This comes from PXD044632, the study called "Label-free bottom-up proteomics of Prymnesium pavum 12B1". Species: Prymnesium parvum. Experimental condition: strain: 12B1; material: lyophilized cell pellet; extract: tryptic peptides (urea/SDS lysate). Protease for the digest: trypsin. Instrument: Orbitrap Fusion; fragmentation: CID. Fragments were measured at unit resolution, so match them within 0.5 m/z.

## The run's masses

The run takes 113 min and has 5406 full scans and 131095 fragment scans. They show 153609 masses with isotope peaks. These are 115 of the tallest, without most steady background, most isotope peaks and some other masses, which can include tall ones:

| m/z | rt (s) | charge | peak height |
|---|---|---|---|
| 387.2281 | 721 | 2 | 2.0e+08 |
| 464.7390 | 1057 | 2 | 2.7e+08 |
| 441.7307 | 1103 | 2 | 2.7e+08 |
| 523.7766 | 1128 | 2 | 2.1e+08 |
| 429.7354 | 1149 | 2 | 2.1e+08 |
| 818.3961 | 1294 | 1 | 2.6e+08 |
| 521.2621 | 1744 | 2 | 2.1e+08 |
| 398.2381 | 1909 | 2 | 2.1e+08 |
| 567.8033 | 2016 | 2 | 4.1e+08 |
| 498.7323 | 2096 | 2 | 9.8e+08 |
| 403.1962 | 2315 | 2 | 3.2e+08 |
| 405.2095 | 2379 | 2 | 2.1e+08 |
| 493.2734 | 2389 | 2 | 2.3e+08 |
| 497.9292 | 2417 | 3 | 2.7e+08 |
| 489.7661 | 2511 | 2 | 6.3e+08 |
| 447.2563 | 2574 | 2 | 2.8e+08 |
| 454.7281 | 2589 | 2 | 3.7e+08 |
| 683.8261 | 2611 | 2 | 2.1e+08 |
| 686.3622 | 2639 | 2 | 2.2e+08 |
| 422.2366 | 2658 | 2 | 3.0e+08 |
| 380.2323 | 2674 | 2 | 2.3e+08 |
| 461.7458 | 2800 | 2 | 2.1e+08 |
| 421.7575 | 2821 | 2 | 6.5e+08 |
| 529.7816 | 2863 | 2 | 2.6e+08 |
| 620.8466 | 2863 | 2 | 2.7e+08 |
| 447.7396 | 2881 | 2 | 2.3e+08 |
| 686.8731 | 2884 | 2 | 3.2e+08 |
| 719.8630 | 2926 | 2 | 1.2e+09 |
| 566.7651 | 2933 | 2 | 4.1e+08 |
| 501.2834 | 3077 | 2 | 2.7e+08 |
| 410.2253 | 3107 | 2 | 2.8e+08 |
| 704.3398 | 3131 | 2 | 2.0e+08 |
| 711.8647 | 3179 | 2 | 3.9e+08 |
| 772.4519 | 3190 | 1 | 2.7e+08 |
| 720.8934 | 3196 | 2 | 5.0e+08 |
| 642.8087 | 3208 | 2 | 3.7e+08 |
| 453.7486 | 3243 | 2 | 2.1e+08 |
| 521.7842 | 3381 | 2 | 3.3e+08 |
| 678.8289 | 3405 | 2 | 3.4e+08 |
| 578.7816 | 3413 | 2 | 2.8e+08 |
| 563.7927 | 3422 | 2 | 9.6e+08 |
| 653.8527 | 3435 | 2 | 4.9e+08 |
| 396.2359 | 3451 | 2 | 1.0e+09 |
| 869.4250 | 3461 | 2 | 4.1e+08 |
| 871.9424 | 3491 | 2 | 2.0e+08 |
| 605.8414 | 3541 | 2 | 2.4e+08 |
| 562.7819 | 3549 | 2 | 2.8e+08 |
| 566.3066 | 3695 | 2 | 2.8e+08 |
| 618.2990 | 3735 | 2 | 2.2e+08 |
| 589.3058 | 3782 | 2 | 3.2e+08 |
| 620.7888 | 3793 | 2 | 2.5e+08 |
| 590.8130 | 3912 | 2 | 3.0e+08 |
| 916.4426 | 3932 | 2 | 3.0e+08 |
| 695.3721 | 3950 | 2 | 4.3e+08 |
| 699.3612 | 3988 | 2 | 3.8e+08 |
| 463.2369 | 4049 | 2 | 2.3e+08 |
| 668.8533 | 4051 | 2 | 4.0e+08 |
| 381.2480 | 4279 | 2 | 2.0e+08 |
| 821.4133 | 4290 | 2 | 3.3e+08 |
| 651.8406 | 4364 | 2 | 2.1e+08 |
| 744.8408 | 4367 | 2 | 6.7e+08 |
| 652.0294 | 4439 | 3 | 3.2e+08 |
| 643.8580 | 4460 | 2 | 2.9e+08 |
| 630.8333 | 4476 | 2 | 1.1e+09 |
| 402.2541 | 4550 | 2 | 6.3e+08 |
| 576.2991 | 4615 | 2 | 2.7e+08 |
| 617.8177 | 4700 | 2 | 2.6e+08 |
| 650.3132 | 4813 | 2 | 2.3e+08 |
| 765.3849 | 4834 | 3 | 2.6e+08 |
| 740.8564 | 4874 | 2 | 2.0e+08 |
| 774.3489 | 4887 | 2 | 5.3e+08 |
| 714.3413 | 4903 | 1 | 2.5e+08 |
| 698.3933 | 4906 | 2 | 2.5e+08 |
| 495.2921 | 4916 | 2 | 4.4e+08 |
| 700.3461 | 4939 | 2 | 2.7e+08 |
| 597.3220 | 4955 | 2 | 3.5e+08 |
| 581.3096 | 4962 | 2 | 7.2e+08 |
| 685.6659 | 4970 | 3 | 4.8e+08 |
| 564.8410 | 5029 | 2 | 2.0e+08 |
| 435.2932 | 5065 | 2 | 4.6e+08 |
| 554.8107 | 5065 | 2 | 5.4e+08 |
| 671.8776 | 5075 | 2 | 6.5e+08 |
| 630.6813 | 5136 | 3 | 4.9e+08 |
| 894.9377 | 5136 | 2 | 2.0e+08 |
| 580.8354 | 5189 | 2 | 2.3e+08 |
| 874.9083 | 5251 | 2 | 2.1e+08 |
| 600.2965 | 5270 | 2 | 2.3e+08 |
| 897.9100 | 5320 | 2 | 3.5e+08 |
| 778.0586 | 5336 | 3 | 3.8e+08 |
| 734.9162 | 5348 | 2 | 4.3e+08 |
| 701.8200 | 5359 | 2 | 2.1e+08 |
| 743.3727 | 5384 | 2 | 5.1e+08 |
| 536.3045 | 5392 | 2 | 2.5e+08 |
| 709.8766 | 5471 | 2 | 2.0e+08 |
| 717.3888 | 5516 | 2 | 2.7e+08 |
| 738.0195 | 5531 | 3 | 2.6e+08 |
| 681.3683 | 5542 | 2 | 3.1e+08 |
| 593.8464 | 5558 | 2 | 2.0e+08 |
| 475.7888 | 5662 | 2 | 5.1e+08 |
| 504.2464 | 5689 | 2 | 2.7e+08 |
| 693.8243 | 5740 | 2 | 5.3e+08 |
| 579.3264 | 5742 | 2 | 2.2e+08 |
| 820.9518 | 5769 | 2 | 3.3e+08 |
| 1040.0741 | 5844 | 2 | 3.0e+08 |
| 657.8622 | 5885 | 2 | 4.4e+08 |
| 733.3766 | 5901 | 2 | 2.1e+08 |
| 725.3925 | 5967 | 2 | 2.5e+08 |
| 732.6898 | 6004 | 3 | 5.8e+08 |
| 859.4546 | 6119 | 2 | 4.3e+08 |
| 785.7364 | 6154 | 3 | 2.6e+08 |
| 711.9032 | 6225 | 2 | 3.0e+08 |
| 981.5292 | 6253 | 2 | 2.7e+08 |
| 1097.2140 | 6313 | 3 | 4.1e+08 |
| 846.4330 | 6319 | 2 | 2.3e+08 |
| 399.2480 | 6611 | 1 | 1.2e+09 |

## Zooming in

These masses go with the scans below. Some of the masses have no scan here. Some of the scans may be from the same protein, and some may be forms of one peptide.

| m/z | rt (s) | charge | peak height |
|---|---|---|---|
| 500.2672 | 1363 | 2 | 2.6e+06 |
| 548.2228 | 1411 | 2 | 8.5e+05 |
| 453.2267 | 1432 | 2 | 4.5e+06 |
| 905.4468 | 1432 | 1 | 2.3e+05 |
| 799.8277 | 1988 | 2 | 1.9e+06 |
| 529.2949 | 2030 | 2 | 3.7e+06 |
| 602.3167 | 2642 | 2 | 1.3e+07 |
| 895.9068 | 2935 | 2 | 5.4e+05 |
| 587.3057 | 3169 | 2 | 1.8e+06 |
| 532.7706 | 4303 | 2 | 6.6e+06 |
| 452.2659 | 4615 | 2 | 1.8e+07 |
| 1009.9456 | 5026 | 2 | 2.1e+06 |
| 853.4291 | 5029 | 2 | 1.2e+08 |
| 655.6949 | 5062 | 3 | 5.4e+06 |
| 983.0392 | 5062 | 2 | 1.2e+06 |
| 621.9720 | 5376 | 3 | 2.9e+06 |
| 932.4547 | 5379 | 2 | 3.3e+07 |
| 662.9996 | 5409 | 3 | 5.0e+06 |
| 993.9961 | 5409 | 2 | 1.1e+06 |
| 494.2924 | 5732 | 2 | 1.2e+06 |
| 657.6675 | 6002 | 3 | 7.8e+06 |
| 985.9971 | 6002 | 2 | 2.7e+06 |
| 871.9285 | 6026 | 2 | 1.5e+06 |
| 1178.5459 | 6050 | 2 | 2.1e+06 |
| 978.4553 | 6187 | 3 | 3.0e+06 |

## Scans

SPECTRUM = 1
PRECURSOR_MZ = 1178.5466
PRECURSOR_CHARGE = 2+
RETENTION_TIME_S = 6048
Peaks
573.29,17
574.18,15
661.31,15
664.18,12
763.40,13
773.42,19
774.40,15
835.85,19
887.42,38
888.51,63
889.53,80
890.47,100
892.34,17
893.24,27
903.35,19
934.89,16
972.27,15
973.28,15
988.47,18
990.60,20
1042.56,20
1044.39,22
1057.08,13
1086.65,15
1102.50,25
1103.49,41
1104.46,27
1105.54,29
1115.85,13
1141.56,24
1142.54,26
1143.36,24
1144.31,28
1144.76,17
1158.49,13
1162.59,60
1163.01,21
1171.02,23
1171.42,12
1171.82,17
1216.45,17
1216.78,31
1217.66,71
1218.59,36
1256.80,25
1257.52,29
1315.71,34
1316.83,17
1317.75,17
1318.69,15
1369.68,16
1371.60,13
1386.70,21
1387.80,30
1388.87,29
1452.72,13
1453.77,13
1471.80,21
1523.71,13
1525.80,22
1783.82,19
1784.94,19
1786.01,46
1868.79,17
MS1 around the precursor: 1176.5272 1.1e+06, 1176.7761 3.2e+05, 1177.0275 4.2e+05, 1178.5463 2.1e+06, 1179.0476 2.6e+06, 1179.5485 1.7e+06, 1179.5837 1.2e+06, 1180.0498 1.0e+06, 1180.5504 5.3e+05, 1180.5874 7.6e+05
Proposed peptide: unknown

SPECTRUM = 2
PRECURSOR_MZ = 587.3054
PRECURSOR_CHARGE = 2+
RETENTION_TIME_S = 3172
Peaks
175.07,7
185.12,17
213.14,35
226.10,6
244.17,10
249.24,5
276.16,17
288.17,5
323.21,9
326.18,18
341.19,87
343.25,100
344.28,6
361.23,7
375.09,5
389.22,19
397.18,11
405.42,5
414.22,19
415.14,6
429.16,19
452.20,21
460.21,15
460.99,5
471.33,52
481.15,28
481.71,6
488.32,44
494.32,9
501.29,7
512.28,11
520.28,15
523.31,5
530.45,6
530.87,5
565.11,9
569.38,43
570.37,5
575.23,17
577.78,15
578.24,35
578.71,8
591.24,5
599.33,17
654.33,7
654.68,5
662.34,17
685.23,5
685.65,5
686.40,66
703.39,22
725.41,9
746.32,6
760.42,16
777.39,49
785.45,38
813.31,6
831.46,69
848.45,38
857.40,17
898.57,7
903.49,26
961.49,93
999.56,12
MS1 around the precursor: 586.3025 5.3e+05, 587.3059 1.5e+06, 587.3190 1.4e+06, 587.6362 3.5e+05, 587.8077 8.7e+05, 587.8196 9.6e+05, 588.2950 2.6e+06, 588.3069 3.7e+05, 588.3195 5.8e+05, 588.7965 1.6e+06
Proposed peptide: IVLADAADETR (99%)
Interpreted peaks:
175.07: y1
276.16: y2
520.28: y4
591.24: y5
662.34: y6
777.39: y7
389.22: y7++
848.45: y8
961.49: y9
481.15: y9++
530.87: y10++
213.14: b2
326.18: b3
397.18: b4
512.28: b5
654.33: b7
898.57: b9
999.56: b10
760.42: y7-NH3
494.32: b5-H2O
185.12: a2
578.24: precursor-H2O++

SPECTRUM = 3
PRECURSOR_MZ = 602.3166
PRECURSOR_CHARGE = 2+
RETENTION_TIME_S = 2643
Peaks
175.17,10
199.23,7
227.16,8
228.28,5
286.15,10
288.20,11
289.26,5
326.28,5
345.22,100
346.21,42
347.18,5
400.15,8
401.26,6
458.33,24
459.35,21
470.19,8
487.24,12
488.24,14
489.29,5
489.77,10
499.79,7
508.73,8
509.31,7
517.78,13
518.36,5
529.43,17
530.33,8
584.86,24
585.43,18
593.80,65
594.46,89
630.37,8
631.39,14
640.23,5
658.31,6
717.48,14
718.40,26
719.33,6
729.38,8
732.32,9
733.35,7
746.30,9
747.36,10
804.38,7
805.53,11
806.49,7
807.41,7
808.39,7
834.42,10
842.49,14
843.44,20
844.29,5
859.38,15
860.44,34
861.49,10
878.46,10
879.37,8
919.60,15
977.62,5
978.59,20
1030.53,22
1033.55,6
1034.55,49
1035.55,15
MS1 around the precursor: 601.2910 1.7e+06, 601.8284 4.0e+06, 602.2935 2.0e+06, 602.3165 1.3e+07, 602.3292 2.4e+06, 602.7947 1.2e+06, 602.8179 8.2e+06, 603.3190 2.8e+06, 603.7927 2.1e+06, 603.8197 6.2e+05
Proposed peptide: AVDNSSTAIGIR (99%)
Interpreted peaks:
175.17: y1
288.20: y2
345.22: y3
458.33: y4
529.43: y5
630.37: y6
717.48: y7
804.38: y8
1033.55: y10
286.15: b3
400.15: b4
487.24: b5
746.30: b8
859.38: b9
470.19: b5-NH3
658.31: b7-NH3
729.38: b8-NH3
842.49: b9-NH3
718.40: a8
593.80: precursor-H2O++
530.33: y5 isotope

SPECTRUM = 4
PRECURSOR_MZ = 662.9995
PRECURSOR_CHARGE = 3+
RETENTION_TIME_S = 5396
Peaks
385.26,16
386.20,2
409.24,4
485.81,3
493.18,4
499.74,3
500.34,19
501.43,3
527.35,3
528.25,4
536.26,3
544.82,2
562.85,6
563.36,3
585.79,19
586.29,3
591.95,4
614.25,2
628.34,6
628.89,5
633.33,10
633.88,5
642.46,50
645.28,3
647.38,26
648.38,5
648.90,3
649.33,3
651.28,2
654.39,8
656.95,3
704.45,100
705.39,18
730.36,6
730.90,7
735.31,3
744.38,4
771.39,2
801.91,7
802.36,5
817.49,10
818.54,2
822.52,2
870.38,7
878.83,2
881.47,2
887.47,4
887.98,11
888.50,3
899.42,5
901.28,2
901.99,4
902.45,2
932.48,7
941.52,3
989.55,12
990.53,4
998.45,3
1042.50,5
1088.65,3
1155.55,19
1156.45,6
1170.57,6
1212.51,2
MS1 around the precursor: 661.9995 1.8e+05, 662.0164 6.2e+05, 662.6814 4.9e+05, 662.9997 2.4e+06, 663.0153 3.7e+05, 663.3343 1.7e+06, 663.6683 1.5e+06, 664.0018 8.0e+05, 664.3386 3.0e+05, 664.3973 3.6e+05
Proposed peptide: KPPGLDGSM(ox)VGDIGFDPLR (99%)
Interpreted peaks:
385.26: y3
500.34: y4
647.38: y5
704.45: y6
817.49: y7
932.48: y8
989.55: y9
1088.65: y10
544.82: y10++
899.42: b9
998.45: b10
499.74: b10++
528.25: b11++
1170.57: b12
585.79: b12++
642.46: b13++
744.38: b15++
801.91: b16++
633.33: b13-H2O++
386.20: y3 isotope
501.43: y4 isotope
705.39: y6 isotope
818.54: y7 isotope
990.53: y9 isotope

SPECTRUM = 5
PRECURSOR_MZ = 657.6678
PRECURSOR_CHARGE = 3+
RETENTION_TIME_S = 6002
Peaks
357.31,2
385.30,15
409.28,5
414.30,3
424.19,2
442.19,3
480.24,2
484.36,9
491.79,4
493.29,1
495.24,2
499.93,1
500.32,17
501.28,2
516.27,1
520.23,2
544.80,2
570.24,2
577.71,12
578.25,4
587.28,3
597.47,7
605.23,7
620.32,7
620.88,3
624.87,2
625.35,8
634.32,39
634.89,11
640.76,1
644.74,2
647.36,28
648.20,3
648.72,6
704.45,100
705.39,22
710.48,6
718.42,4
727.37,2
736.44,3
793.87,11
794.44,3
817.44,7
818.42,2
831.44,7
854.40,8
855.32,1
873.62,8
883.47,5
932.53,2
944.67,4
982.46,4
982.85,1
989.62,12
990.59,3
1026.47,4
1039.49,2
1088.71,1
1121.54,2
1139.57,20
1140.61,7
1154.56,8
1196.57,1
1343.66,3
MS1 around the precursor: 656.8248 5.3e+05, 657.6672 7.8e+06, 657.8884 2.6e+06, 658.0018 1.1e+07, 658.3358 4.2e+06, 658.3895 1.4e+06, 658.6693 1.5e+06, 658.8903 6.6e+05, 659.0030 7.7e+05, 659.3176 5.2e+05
Compared with scan 4, the neutral mass is about 16.00 Da lighter. The peaks in common include that scan's y3, y4, y5, y6, y7, y8 and y9. Shifted by that mass, divided by the ion's charge: scan 4's b9 to 883.47, b10 to 982.46, b10++ to 491.79, b12 to 1154.56, b12++ to 577.71.
Proposed peptide: KPPGLDGSMVGDIGFDPLR (99%)
Interpreted peaks:
385.30: y3
500.32: y4
647.36: y5
704.45: y6
817.44: y7
409.28: y7++
932.53: y8
989.62: y9
495.24: y9++
873.62: y17++
493.29: b5
883.47: b9
442.19: b9++
982.46: b10
491.79: b10++
1039.49: b11
1154.56: b12
577.71: b12++
634.32: b13++
736.44: b15++
793.87: b16++
625.35: b13-H2O++
501.28: y4 isotope
648.20: y5 isotope
705.39: y6 isotope
818.42: y7 isotope
990.59: y9 isotope

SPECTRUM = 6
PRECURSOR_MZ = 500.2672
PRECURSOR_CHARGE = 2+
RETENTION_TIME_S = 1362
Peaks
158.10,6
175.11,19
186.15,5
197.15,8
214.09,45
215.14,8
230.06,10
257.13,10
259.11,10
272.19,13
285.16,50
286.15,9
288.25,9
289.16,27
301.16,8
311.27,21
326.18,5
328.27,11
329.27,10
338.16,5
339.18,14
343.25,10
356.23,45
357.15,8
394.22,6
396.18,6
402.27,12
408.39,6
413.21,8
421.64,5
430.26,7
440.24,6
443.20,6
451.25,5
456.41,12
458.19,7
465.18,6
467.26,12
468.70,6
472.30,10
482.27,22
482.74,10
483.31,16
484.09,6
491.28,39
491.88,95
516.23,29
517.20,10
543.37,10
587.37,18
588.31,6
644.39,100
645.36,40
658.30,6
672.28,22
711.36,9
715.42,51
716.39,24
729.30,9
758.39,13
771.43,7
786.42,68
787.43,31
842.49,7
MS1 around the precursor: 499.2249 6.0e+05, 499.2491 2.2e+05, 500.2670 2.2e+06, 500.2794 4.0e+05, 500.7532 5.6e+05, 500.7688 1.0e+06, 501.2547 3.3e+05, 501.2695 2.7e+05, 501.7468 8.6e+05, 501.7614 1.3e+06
Proposed peptide: VNAAGANLNR (98%)
Interpreted peaks:
175.11: y1
289.16: y2
402.27: y3
516.23: y4
587.37: y5
644.39: y6
715.42: y7
786.42: y8
214.09: b2
285.16: b3
356.23: b4
413.21: b5
711.36: b8
158.10: y1-NH3
272.19: y2-NH3
197.15: b2-NH3
338.16: b4-H2O
339.18: b4-NH3
396.18: b5-NH3
467.26: b6-NH3
186.15: a2
257.13: a3
328.27: a4
491.28: precursor-H2O++
357.15: b4 isotope
517.20: y4 isotope
588.31: y5 isotope
645.36: y6 isotope
716.39: y7 isotope
787.43: y8 isotope

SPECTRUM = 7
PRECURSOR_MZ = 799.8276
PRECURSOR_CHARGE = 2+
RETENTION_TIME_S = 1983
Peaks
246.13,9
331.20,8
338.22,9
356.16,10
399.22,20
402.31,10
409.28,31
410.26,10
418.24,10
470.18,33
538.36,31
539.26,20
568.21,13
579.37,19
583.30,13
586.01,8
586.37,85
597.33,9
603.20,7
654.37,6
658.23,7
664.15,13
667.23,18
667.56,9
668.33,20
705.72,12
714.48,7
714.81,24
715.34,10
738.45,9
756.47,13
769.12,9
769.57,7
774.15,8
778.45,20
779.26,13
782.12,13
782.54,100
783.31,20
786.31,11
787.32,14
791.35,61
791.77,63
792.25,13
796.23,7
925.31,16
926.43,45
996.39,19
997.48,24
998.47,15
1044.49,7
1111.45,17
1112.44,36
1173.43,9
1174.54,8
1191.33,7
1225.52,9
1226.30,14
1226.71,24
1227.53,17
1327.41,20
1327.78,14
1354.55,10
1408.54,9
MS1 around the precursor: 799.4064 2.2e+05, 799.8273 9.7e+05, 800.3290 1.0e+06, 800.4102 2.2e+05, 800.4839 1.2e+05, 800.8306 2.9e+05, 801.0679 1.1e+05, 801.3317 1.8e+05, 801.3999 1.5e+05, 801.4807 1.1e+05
Proposed peptide: GNTTNDAEEEEYAR (99%)
Interpreted peaks:
246.13: y2
409.28: y3
538.36: y4
667.23: y5
796.23: y6
925.31: y7
996.39: y8
1111.45: y9
1225.52: y10
714.48: y12++
603.20: b6
356.16: b4-H2O
470.18: b5-H2O
586.37: b6-NH3
786.31: b8-NH3
1044.49: b10-NH3
1173.43: b11-NH3
791.77: precursor-NH3++
410.26: y3 isotope
1174.54: b11-NH3 isotope

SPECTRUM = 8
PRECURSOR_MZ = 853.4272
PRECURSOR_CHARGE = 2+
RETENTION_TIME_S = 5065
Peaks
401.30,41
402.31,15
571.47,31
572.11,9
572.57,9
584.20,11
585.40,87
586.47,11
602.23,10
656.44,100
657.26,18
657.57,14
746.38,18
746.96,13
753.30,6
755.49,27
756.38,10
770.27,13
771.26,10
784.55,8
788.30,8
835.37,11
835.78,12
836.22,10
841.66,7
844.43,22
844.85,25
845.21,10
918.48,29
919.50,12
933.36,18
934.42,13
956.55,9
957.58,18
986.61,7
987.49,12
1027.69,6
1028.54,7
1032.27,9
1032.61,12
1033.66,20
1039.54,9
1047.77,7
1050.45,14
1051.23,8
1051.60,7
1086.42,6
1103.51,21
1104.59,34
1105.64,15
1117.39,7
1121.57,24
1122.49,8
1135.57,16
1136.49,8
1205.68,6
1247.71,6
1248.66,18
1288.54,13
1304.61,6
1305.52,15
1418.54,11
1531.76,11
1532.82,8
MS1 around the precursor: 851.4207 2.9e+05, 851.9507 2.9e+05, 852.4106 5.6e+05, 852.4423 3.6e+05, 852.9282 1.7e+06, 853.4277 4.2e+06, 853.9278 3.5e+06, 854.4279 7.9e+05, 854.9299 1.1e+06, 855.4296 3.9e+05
Proposed peptide: EWANTGEYVAPTIVR (99%)
Interpreted peaks:
585.40: y5
656.44: y6
755.49: y7
918.48: y8
1047.77: y9
1104.59: y10
1205.68: y11
602.23: b5
788.30: b7
1050.45: b9
1121.57: b10
1531.76: b14
584.20: b5-H2O
770.27: b7-H2O
933.36: b8-H2O
1103.51: b10-H2O
844.43: precursor-H2O++
586.47: y5 isotope
657.26: y6 isotope
756.38: y7 isotope
919.50: y8 isotope
934.42: b8-H2O isotope
1105.64: y10 isotope
1122.49: b10 isotope
1532.82: b14 isotope

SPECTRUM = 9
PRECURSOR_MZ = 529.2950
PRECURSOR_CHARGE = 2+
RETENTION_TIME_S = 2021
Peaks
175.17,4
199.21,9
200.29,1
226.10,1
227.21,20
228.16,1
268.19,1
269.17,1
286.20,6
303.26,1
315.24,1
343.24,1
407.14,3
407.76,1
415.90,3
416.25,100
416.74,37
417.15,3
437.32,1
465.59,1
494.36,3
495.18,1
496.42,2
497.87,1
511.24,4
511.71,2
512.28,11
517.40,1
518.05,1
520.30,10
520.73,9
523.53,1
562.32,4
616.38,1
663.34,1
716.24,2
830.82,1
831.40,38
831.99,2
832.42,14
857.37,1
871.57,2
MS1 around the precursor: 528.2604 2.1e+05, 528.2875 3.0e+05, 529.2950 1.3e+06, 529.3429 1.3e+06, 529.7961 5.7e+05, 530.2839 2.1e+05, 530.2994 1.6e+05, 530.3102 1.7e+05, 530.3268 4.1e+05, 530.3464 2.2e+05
Proposed peptide: LLPATGETAGK (90%)
Interpreted peaks:
562.32: y6
831.40: y9
416.25: y9++
227.21: b2
496.42: b5
407.14: y9-H2O++
199.21: a2
520.30: precursor-H2O++

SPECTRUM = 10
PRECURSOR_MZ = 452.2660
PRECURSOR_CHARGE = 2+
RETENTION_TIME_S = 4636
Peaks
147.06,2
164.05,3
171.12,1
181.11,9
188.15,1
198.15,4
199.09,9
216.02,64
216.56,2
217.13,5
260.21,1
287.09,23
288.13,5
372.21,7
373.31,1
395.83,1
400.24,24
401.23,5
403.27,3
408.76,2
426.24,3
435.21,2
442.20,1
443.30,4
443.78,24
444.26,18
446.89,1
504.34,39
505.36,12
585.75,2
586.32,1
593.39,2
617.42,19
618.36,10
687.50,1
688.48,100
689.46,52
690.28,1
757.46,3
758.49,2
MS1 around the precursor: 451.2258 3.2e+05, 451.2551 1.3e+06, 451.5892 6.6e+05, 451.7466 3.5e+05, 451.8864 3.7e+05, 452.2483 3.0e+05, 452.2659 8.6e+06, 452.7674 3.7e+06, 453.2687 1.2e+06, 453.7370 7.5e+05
Proposed peptide: SQAIPFLK (99%)
Interpreted peaks:
147.06: y1
260.21: y2
504.34: y4
617.42: y5
688.48: y6
216.02: b2
287.09: b3
400.24: b4
757.46: b7
198.15: b2-H2O
199.09: b2-NH3
372.21: a4
443.30: precursor-H2O++
444.26: precursor-NH3++
401.23: b4 isotope
505.36: y4 isotope
618.36: y5 isotope
689.46: y6 isotope
758.49: b7 isotope

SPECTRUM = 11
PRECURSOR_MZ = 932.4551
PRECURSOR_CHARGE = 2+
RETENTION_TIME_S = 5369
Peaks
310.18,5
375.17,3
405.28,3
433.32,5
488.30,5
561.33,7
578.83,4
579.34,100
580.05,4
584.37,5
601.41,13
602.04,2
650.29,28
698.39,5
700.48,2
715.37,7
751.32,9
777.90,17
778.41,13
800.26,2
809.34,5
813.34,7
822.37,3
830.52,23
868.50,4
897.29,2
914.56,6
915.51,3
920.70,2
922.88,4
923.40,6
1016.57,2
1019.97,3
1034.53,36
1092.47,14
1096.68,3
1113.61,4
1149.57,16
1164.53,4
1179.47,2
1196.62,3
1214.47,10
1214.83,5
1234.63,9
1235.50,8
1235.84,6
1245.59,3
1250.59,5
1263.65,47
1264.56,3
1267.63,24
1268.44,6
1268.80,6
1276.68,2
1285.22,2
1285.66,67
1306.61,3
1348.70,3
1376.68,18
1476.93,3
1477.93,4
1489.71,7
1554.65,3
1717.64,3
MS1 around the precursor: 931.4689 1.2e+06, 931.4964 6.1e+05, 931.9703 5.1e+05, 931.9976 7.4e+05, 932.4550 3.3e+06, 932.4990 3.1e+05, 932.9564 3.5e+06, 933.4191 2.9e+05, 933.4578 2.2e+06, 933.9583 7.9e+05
Proposed peptide: VFQLLNDPDATAPGDYK (99%)
Interpreted peaks:
310.18: y2
579.34: y5
650.29: y6
751.32: y7
822.37: y8
1034.53: y10
1149.57: y11
1263.65: y12
1376.68: y13
1489.71: y14
809.34: y15++
375.17: b3
488.30: b4
601.41: b5
715.37: b6
830.52: b7
1113.61: b10
1214.47: b11
1285.66: b12
1554.65: b15
561.33: y5-H2O
1016.57: y10-H2O
1245.59: y12-H2O
584.37: b5-NH3
698.39: b6-NH3
813.34: b7-NH3
1096.68: b10-NH3
1196.62: b11-H2O
1267.63: b12-H2O
1264.56: y12 isotope
1268.44: b12-H2O isotope

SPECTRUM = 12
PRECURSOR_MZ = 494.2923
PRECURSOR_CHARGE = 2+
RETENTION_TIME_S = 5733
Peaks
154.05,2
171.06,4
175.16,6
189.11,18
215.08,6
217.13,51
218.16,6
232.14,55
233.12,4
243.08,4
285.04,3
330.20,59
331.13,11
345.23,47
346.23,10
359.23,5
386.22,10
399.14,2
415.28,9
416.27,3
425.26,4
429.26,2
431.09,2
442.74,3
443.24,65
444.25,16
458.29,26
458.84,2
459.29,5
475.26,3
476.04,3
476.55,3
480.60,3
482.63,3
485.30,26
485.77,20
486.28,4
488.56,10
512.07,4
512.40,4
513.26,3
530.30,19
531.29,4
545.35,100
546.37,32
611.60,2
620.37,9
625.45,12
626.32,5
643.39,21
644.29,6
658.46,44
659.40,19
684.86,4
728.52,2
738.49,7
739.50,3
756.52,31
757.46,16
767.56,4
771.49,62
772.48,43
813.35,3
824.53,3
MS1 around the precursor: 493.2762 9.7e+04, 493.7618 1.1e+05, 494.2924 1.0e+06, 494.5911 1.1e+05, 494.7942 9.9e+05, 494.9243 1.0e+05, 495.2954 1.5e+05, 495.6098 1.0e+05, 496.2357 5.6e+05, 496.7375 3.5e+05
Proposed peptide: SELLSLLGR (99%)
Interpreted peaks:
175.16: y1
232.14: y2
345.23: y3
458.29: y4
545.35: y5
658.46: y6
771.49: y7
386.22: y7++
217.13: b2
330.20: b3
443.24: b4
530.30: b5
643.39: b6
756.52: b7
215.08: y2-NH3
425.26: b4-H2O
625.45: b6-H2O
738.49: b7-H2O
189.11: a2
415.28: a4
485.30: precursor-H2O++
444.25: b4 isotope
531.29: b5 isotope
546.37: y5 isotope
626.32: b6-H2O isotope
644.29: b6 isotope
659.40: y6 isotope
739.50: b7-H2O isotope
757.46: b7 isotope

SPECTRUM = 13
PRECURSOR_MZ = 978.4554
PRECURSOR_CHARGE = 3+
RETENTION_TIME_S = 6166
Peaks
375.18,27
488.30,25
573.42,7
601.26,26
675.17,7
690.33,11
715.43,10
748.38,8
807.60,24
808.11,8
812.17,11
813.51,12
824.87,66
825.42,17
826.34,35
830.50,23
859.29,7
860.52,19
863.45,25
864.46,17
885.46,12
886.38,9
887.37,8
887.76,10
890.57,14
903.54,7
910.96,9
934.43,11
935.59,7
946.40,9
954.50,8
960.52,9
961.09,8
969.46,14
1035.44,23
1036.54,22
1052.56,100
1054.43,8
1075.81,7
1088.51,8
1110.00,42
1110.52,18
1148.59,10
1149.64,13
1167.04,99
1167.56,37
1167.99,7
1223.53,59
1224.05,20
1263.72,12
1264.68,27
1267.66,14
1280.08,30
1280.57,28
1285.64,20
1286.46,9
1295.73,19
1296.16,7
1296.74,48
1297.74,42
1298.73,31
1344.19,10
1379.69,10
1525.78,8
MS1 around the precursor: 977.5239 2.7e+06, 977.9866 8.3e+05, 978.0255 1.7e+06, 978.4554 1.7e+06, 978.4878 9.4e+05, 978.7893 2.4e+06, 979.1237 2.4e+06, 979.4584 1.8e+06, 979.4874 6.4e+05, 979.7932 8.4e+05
Compared with scan 11, the neutral mass is about 1069.45 Da heavier. The peaks in common include scan 11's b3, b4, b5, b6, b7 and b12. Moved by the same mass, divided by the ion's charge: that scan's y2 to 1379.69 (y11 here), y15++ to 1344.19 (y24++ here).
Proposed peptide: VFQLLNDPDATAPGDYKFDPM(ox)NFSSK (99%)
Interpreted peaks:
826.34: y7
1088.51: y9
1379.69: y11
690.33: y11++
824.87: y14++
860.52: y15++
910.96: y16++
946.40: y17++
1052.56: y19++
1110.00: y20++
1167.04: y21++
1223.53: y22++
1280.08: y23++
1344.19: y24++
375.18: b3
488.30: b4
601.26: b5
715.43: b6
830.50: b7
1285.64: b12
859.29: b16++
1054.43: b19++
1267.66: b12-H2O
573.42: a5
1286.46: b12 isotope

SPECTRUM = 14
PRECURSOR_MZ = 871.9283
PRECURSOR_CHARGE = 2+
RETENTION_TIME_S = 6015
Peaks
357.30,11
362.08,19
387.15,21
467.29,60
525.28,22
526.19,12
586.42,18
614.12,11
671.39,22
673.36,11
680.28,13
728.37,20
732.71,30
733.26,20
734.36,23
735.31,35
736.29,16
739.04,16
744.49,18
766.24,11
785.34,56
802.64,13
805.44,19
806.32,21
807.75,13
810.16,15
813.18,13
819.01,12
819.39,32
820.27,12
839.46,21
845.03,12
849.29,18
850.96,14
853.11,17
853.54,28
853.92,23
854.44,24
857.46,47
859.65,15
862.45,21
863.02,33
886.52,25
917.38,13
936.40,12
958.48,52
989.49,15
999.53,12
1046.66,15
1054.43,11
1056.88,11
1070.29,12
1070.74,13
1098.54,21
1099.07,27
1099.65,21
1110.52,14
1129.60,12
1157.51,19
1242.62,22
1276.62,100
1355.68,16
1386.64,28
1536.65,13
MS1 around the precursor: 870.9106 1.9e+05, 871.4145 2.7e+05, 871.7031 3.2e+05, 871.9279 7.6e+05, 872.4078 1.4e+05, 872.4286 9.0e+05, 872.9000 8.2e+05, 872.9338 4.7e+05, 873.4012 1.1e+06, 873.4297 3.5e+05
Proposed peptide: SGIVTQSALTGGGFPYTS (99%)
Interpreted peaks:
467.29: y4
671.39: y6
728.37: y7
785.34: y8
886.52: y9
999.53: y10
1157.51: y12
1386.64: y14
357.30: b4
586.42: b6
673.36: b7
744.49: b8
857.46: b9
958.48: b10
1129.60: b13
1276.62: b14
1536.65: b16
839.46: b9-H2O
1355.68: b15-H2O
863.02: precursor-H2O++

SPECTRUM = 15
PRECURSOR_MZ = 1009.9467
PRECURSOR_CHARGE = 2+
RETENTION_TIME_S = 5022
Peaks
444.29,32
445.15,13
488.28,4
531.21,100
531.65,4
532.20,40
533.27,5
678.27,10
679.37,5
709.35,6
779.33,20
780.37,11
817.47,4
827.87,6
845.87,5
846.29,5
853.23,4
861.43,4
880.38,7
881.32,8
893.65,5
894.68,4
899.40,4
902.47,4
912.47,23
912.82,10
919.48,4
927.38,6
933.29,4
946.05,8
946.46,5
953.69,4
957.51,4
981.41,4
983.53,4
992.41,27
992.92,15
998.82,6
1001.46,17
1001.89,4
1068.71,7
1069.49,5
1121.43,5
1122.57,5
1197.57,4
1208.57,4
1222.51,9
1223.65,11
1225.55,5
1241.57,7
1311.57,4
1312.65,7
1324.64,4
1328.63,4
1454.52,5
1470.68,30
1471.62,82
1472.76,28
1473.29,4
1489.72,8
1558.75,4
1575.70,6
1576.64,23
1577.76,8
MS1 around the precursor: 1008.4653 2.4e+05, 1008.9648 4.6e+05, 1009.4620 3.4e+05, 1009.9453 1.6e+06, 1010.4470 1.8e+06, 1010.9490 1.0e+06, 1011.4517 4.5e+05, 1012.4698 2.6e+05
Proposed peptide: (ac)-SSIGTGYDQSTTTFSPDGR (99%)
Interpreted peaks:
444.29: y4
531.21: y5
678.27: y6
779.33: y7
880.38: y8
981.41: y9
1311.57: y12
488.28: b5
1575.70: b15
933.29: b9-H2O
1121.43: b11-H2O
1222.51: b12-H2O
1324.64: b13-NH3
1470.68: b14-H2O
1471.62: b14-NH3
1558.75: b15-NH3
445.15: y4 isotope
679.37: y6 isotope
780.37: y7 isotope
1472.76: b14-NH3 isotope

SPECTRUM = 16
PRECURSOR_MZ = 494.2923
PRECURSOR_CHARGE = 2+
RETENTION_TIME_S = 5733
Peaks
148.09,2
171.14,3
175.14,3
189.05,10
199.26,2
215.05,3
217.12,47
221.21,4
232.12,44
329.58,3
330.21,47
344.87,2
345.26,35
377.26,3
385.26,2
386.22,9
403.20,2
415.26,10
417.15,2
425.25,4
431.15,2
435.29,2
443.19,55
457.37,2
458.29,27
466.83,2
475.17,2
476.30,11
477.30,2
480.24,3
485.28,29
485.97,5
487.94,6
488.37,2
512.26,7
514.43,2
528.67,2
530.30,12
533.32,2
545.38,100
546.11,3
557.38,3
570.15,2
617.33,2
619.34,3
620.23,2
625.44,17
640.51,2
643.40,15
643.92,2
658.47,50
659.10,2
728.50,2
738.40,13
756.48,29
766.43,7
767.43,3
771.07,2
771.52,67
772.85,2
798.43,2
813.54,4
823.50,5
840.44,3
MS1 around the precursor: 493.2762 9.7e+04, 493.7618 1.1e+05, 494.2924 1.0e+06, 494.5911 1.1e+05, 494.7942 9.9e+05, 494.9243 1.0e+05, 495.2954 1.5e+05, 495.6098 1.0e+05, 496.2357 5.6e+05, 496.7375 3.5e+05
The same precursor as scan 12 and at about the same time. The peaks in common include that scan's y1, y2, y3, y4, y5, y6, y7 and y7++.
Proposed peptide: SELLSLLGR (99%)
Interpreted peaks:
175.14: y1
232.12: y2
345.26: y3
458.29: y4
545.38: y5
658.47: y6
771.52: y7
386.22: y7++
217.12: b2
330.21: b3
443.19: b4
530.30: b5
643.40: b6
756.48: b7
813.54: b8
215.05: y2-NH3
425.25: b4-H2O
512.26: b5-H2O
625.44: b6-H2O
738.40: b7-H2O
189.05: a2
415.26: a4
485.28: precursor-H2O++

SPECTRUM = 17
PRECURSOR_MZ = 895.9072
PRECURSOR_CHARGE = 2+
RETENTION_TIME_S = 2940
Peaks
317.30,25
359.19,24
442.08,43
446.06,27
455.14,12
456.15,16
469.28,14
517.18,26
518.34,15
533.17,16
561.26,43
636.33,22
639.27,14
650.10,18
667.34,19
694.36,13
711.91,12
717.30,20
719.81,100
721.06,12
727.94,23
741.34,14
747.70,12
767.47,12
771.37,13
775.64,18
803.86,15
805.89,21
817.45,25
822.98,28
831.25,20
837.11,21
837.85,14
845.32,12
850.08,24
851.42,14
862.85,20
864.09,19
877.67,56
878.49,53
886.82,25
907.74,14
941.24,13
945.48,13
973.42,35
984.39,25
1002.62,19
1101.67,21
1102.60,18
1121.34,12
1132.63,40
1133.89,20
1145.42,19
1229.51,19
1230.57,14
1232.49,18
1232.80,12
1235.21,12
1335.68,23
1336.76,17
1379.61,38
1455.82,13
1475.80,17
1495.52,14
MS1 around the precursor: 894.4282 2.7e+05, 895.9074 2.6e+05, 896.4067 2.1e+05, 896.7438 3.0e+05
Proposed peptide: no reliable match

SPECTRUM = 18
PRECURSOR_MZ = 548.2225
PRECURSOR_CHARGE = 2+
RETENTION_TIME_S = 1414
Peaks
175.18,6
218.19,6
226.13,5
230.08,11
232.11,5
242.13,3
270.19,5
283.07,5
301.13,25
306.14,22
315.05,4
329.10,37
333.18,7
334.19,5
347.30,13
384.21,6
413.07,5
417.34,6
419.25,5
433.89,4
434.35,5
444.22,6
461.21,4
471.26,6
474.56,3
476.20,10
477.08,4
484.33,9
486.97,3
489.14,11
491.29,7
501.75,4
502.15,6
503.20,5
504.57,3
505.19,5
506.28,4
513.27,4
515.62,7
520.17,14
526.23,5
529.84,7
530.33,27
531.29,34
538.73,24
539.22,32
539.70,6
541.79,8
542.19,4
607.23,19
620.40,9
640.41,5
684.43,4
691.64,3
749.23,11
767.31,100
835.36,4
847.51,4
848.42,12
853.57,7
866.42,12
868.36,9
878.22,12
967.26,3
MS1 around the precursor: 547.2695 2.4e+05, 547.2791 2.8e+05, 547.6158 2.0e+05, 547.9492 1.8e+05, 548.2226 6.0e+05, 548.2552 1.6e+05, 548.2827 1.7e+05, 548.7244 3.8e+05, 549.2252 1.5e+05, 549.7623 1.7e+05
Proposed peptide: GGDVC(cam)MEEAK (99%)
Interpreted peaks:
218.19: y2
347.30: y3
476.20: y4
607.23: y5
767.31: y6
384.21: y6++
866.42: y7
520.17: y9++
230.08: b3
329.10: b4
489.14: b5
749.23: b7
878.22: b8
848.42: y7-H2O
301.13: a4
539.22: precursor-H2O++
477.08: y4 isotope

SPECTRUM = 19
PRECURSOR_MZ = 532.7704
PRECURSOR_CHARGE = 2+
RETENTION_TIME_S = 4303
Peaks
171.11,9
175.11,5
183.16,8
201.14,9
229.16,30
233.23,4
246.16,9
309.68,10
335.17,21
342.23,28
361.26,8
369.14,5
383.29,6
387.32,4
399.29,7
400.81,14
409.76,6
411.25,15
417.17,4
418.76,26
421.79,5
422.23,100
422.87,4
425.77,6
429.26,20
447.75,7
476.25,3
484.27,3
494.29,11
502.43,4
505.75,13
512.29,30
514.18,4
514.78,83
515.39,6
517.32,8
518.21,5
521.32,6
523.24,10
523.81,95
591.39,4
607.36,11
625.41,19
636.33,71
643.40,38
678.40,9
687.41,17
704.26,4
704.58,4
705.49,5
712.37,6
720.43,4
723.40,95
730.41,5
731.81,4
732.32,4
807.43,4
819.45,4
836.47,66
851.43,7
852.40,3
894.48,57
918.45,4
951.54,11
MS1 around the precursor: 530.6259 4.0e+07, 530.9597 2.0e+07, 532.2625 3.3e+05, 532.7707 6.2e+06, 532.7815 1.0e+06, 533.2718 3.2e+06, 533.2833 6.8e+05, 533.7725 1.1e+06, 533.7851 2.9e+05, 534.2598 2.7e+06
Proposed peptide: LDLSTLSC(cam)R (99%)
Interpreted peaks:
175.11: y1
335.17: y2
422.23: y3
636.33: y5
723.40: y6
836.47: y7
418.76: y7++
951.54: y8
476.25: y8++
229.16: b2
342.23: b3
429.26: b4
643.40: b6
730.41: b7
517.32: y4-H2O
309.68: y5-H2O++
819.45: y7-NH3
411.25: b4-H2O
512.29: b5-H2O
625.41: b6-H2O
712.37: b7-H2O
201.14: a2
523.81: precursor-H2O++

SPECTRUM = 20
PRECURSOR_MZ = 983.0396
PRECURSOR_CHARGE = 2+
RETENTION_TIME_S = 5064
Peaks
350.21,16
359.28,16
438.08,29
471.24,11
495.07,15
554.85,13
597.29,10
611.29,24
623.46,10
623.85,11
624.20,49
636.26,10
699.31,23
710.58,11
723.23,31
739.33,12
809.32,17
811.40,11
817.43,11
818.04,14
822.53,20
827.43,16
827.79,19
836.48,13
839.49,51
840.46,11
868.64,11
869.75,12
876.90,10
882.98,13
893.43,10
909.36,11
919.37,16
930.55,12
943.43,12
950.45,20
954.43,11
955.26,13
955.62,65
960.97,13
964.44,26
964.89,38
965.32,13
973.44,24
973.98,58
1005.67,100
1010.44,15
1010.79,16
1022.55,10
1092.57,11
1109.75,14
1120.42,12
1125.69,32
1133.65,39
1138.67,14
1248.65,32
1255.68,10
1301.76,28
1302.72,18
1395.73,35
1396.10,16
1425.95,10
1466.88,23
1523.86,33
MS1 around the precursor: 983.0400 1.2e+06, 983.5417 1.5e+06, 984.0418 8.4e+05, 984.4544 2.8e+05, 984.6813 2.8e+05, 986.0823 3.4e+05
Proposed peptide: TVLQGAFDKPVVVAYTTR (99%)
Interpreted peaks:
611.29: y5
809.32: y7
1005.67: y9
1133.65: y10
1248.65: y11
1395.73: y12
1466.88: y13
1523.86: y14
882.98: y16++
1255.68: b12
699.31: b7-H2O
943.43: b9-NH3
1138.67: b11-H2O
471.24: a5
973.98: precursor-H2O++

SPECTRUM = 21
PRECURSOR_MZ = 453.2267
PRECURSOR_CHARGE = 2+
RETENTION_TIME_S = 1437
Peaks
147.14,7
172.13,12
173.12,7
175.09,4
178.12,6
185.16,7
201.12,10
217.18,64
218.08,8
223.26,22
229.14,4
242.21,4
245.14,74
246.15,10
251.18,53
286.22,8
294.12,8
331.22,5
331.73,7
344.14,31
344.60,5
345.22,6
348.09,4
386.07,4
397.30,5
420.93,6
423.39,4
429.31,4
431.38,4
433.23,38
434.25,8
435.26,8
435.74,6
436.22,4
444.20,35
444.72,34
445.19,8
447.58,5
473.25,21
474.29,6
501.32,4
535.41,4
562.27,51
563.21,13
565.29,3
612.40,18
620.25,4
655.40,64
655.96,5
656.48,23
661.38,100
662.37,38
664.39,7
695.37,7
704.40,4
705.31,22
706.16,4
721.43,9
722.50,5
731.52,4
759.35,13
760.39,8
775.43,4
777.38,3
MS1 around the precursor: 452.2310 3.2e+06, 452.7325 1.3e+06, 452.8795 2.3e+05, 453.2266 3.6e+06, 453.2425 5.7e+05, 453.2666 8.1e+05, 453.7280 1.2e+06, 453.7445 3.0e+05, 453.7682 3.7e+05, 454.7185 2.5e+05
Proposed peptide: MLVEGSNR (95%)
Interpreted peaks:
175.09: y1
433.23: y4
562.27: y5
661.38: y6
331.22: y6++
245.14: b2
344.14: b3
473.25: b4
217.18: a2
444.20: precursor-H2O++
434.25: y4 isotope
474.29: b4 isotope
563.21: y5 isotope
662.37: y6 isotope

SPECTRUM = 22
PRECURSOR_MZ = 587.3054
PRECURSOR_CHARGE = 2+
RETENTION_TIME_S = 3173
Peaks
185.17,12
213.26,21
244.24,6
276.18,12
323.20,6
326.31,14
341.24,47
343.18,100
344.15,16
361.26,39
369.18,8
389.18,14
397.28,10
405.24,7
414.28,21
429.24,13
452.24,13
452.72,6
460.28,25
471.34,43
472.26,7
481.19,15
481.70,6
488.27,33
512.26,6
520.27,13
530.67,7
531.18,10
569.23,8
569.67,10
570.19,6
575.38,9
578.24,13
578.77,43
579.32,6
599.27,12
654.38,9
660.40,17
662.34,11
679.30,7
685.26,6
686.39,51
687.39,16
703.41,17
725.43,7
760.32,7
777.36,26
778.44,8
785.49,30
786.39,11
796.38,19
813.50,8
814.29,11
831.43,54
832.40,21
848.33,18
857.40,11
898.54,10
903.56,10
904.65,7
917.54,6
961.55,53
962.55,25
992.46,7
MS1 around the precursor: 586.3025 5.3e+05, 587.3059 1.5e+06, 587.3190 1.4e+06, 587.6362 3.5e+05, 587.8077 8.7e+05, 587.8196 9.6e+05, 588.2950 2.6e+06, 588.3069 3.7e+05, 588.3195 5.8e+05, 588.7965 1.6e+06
Same precursor as scan 2 and at about the same time. Recurring here: scan 2's b9, y2, y4, y6, y7, y7++, y8 and y9.
Proposed peptide: IVLADAADETR (99%)
Interpreted peaks:
276.18: y2
405.24: y3
520.27: y4
662.34: y6
777.36: y7
389.18: y7++
848.33: y8
961.55: y9
213.26: b2
326.31: b3
397.28: b4
512.26: b5
654.38: b7
898.54: b9
760.32: y7-NH3
831.43: y8-NH3
185.17: a2
578.77: precursor-H2O++
778.44: y7 isotope
832.40: y8-NH3 isotope
962.55: y9 isotope

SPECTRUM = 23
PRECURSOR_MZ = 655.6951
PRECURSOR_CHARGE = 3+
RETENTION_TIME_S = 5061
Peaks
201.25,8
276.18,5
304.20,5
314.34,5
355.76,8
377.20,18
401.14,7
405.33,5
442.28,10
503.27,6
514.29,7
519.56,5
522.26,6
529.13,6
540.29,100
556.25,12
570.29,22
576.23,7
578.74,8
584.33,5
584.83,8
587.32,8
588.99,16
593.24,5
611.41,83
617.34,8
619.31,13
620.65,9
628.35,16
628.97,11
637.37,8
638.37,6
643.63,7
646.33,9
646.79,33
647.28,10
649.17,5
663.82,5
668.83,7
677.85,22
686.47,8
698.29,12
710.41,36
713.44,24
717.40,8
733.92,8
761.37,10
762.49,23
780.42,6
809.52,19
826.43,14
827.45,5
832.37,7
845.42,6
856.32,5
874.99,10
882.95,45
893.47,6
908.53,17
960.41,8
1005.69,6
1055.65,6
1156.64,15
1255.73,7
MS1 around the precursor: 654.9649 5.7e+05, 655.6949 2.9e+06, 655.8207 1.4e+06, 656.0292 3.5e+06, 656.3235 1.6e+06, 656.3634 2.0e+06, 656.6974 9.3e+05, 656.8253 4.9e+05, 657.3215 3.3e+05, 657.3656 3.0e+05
The same neutral mass as scan 20, at another charge and at about the same time. The peaks in common include that scan's b12, y5, y7, y9 and y16++.
Proposed peptide: TVLQGAFDKPVVVAYTTR (99%)
Interpreted peaks:
276.18: y2
377.20: y3
540.29: y4
611.41: y5
710.41: y6
355.76: y6++
809.52: y7
405.33: y7++
908.53: y8
1005.69: y9
503.27: y9++
698.29: y12++
733.92: y13++
762.49: y14++
826.43: y15++
882.95: y16++
588.99: y16+++
201.25: b2
314.34: b3
442.28: b4
570.29: b6
717.40: b7
832.37: b8
960.41: b9
1156.64: b11
578.74: b11++
1255.73: b12
628.35: b12++
677.85: b13++
713.44: b14++
845.42: b16++
522.26: y4-H2O
593.24: y5-H2O
619.31: b12-H2O++

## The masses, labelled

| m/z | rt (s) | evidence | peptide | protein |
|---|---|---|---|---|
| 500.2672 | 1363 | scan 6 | VNAAGANLNR | Peptidase M14 domain-containing protein (A0AB34K6I4) |
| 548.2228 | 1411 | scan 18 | GGDVC(cam)MEEAK | AB hydrolase-1 domain-containing protein (A0AB34J392) |
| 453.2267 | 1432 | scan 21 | MLVEGSNR | Proteasome subunit alpha type (A0AB34JSD9) |
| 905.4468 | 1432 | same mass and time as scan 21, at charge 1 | MLVEGSNR | Proteasome subunit alpha type (A0AB34JSD9) |
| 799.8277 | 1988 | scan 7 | GNTTNDAEEEEYAR | Calx-beta domain-containing protein (A0AB34JHG7) |
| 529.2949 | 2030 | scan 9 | LLPATGETAGK | Calx-beta domain-containing protein (A0AB34JHG7) |
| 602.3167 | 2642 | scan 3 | AVDNSSTAIGIR | Proteasome subunit alpha type (A0AB34JSD9) |
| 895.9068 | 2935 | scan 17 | unknown | - |
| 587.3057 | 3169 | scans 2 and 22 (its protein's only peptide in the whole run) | IVLADAADETR | FAD-binding FR-type domain-containing protein (A0AB34IPX3) (rests on one peptide) |
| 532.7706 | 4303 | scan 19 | LDLSTLSC(cam)R | Proteasome subunit alpha type (A0AB34JSD9) |
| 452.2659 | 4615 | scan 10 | SQAIPFLK | Uncharacterized protein (A0AB34JJ29) |
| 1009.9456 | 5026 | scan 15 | (ac)-SSIGTGYDQSTTTFSPDGR | Proteasome subunit alpha type (A0AB34JSD9) |
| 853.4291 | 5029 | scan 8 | EWANTGEYVAPTIVR | Peptidase M14 domain-containing protein (A0AB34K6I4) |
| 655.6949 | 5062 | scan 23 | TVLQGAFDKPVVVAYTTR | Calx-beta domain-containing protein (A0AB34JHG7) |
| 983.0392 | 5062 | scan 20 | TVLQGAFDKPVVVAYTTR | Calx-beta domain-containing protein (A0AB34JHG7) |
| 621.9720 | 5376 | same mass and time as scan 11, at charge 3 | VFQLLNDPDATAPGDYK | Uncharacterized protein (A0AB34JJ29) |
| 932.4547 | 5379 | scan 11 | VFQLLNDPDATAPGDYK | Uncharacterized protein (A0AB34JJ29) |
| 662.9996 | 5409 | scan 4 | KPPGLDGSM(ox)VGDIGFDPLR | Uncharacterized protein (A0AB34JJ29) |
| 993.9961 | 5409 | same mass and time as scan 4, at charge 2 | KPPGLDGSM(ox)VGDIGFDPLR | Uncharacterized protein (A0AB34JJ29) |
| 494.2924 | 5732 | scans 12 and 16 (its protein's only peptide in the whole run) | SELLSLLGR | Trafficking protein particle complex subunit 12 (A0AB34JQY3) (rests on one peptide) |
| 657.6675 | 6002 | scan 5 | KPPGLDGSMVGDIGFDPLR | Uncharacterized protein (A0AB34JJ29) |
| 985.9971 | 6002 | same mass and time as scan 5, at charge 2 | KPPGLDGSMVGDIGFDPLR | Uncharacterized protein (A0AB34JJ29) |
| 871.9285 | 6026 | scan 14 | SGIVTQSALTGGGFPYTS | Uncharacterized protein (A0AB34JJ29) |
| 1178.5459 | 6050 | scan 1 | unknown | - |
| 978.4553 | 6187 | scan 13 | VFQLLNDPDATAPGDYKFDPM(ox)NFSSK | Uncharacterized protein (A0AB34JJ29) |

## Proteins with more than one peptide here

- Scans 3, 15, 19 and 21: 4 peptides of Proteasome subunit alpha type (AB1Y20_018572, A0AB34JSD9). These scans cover residues 2-20, 30-41, 58-65 and 179-187 of its 248 residues.
- Scans 4, 5, 10, 11, 13 and 14: 5 peptides of Uncharacterized protein (AB1Y20_020976, A0AB34JJ29). These scans cover residues 36-62, 139-164 and 189-206 of its 206 residues.
- Scans 6 and 8: 2 peptides of Peptidase M14 domain-containing protein (AB1Y20_009936, A0AB34K6I4). These scans cover residues 264-288 of its 466 residues.
- Scans 7, 9, 20 and 23: 3 peptides of Calx-beta domain-containing protein (AB1Y20_022527, A0AB34JHG7). These scans cover residues 373-390, 571-581 and 595-608 of its 860 residues.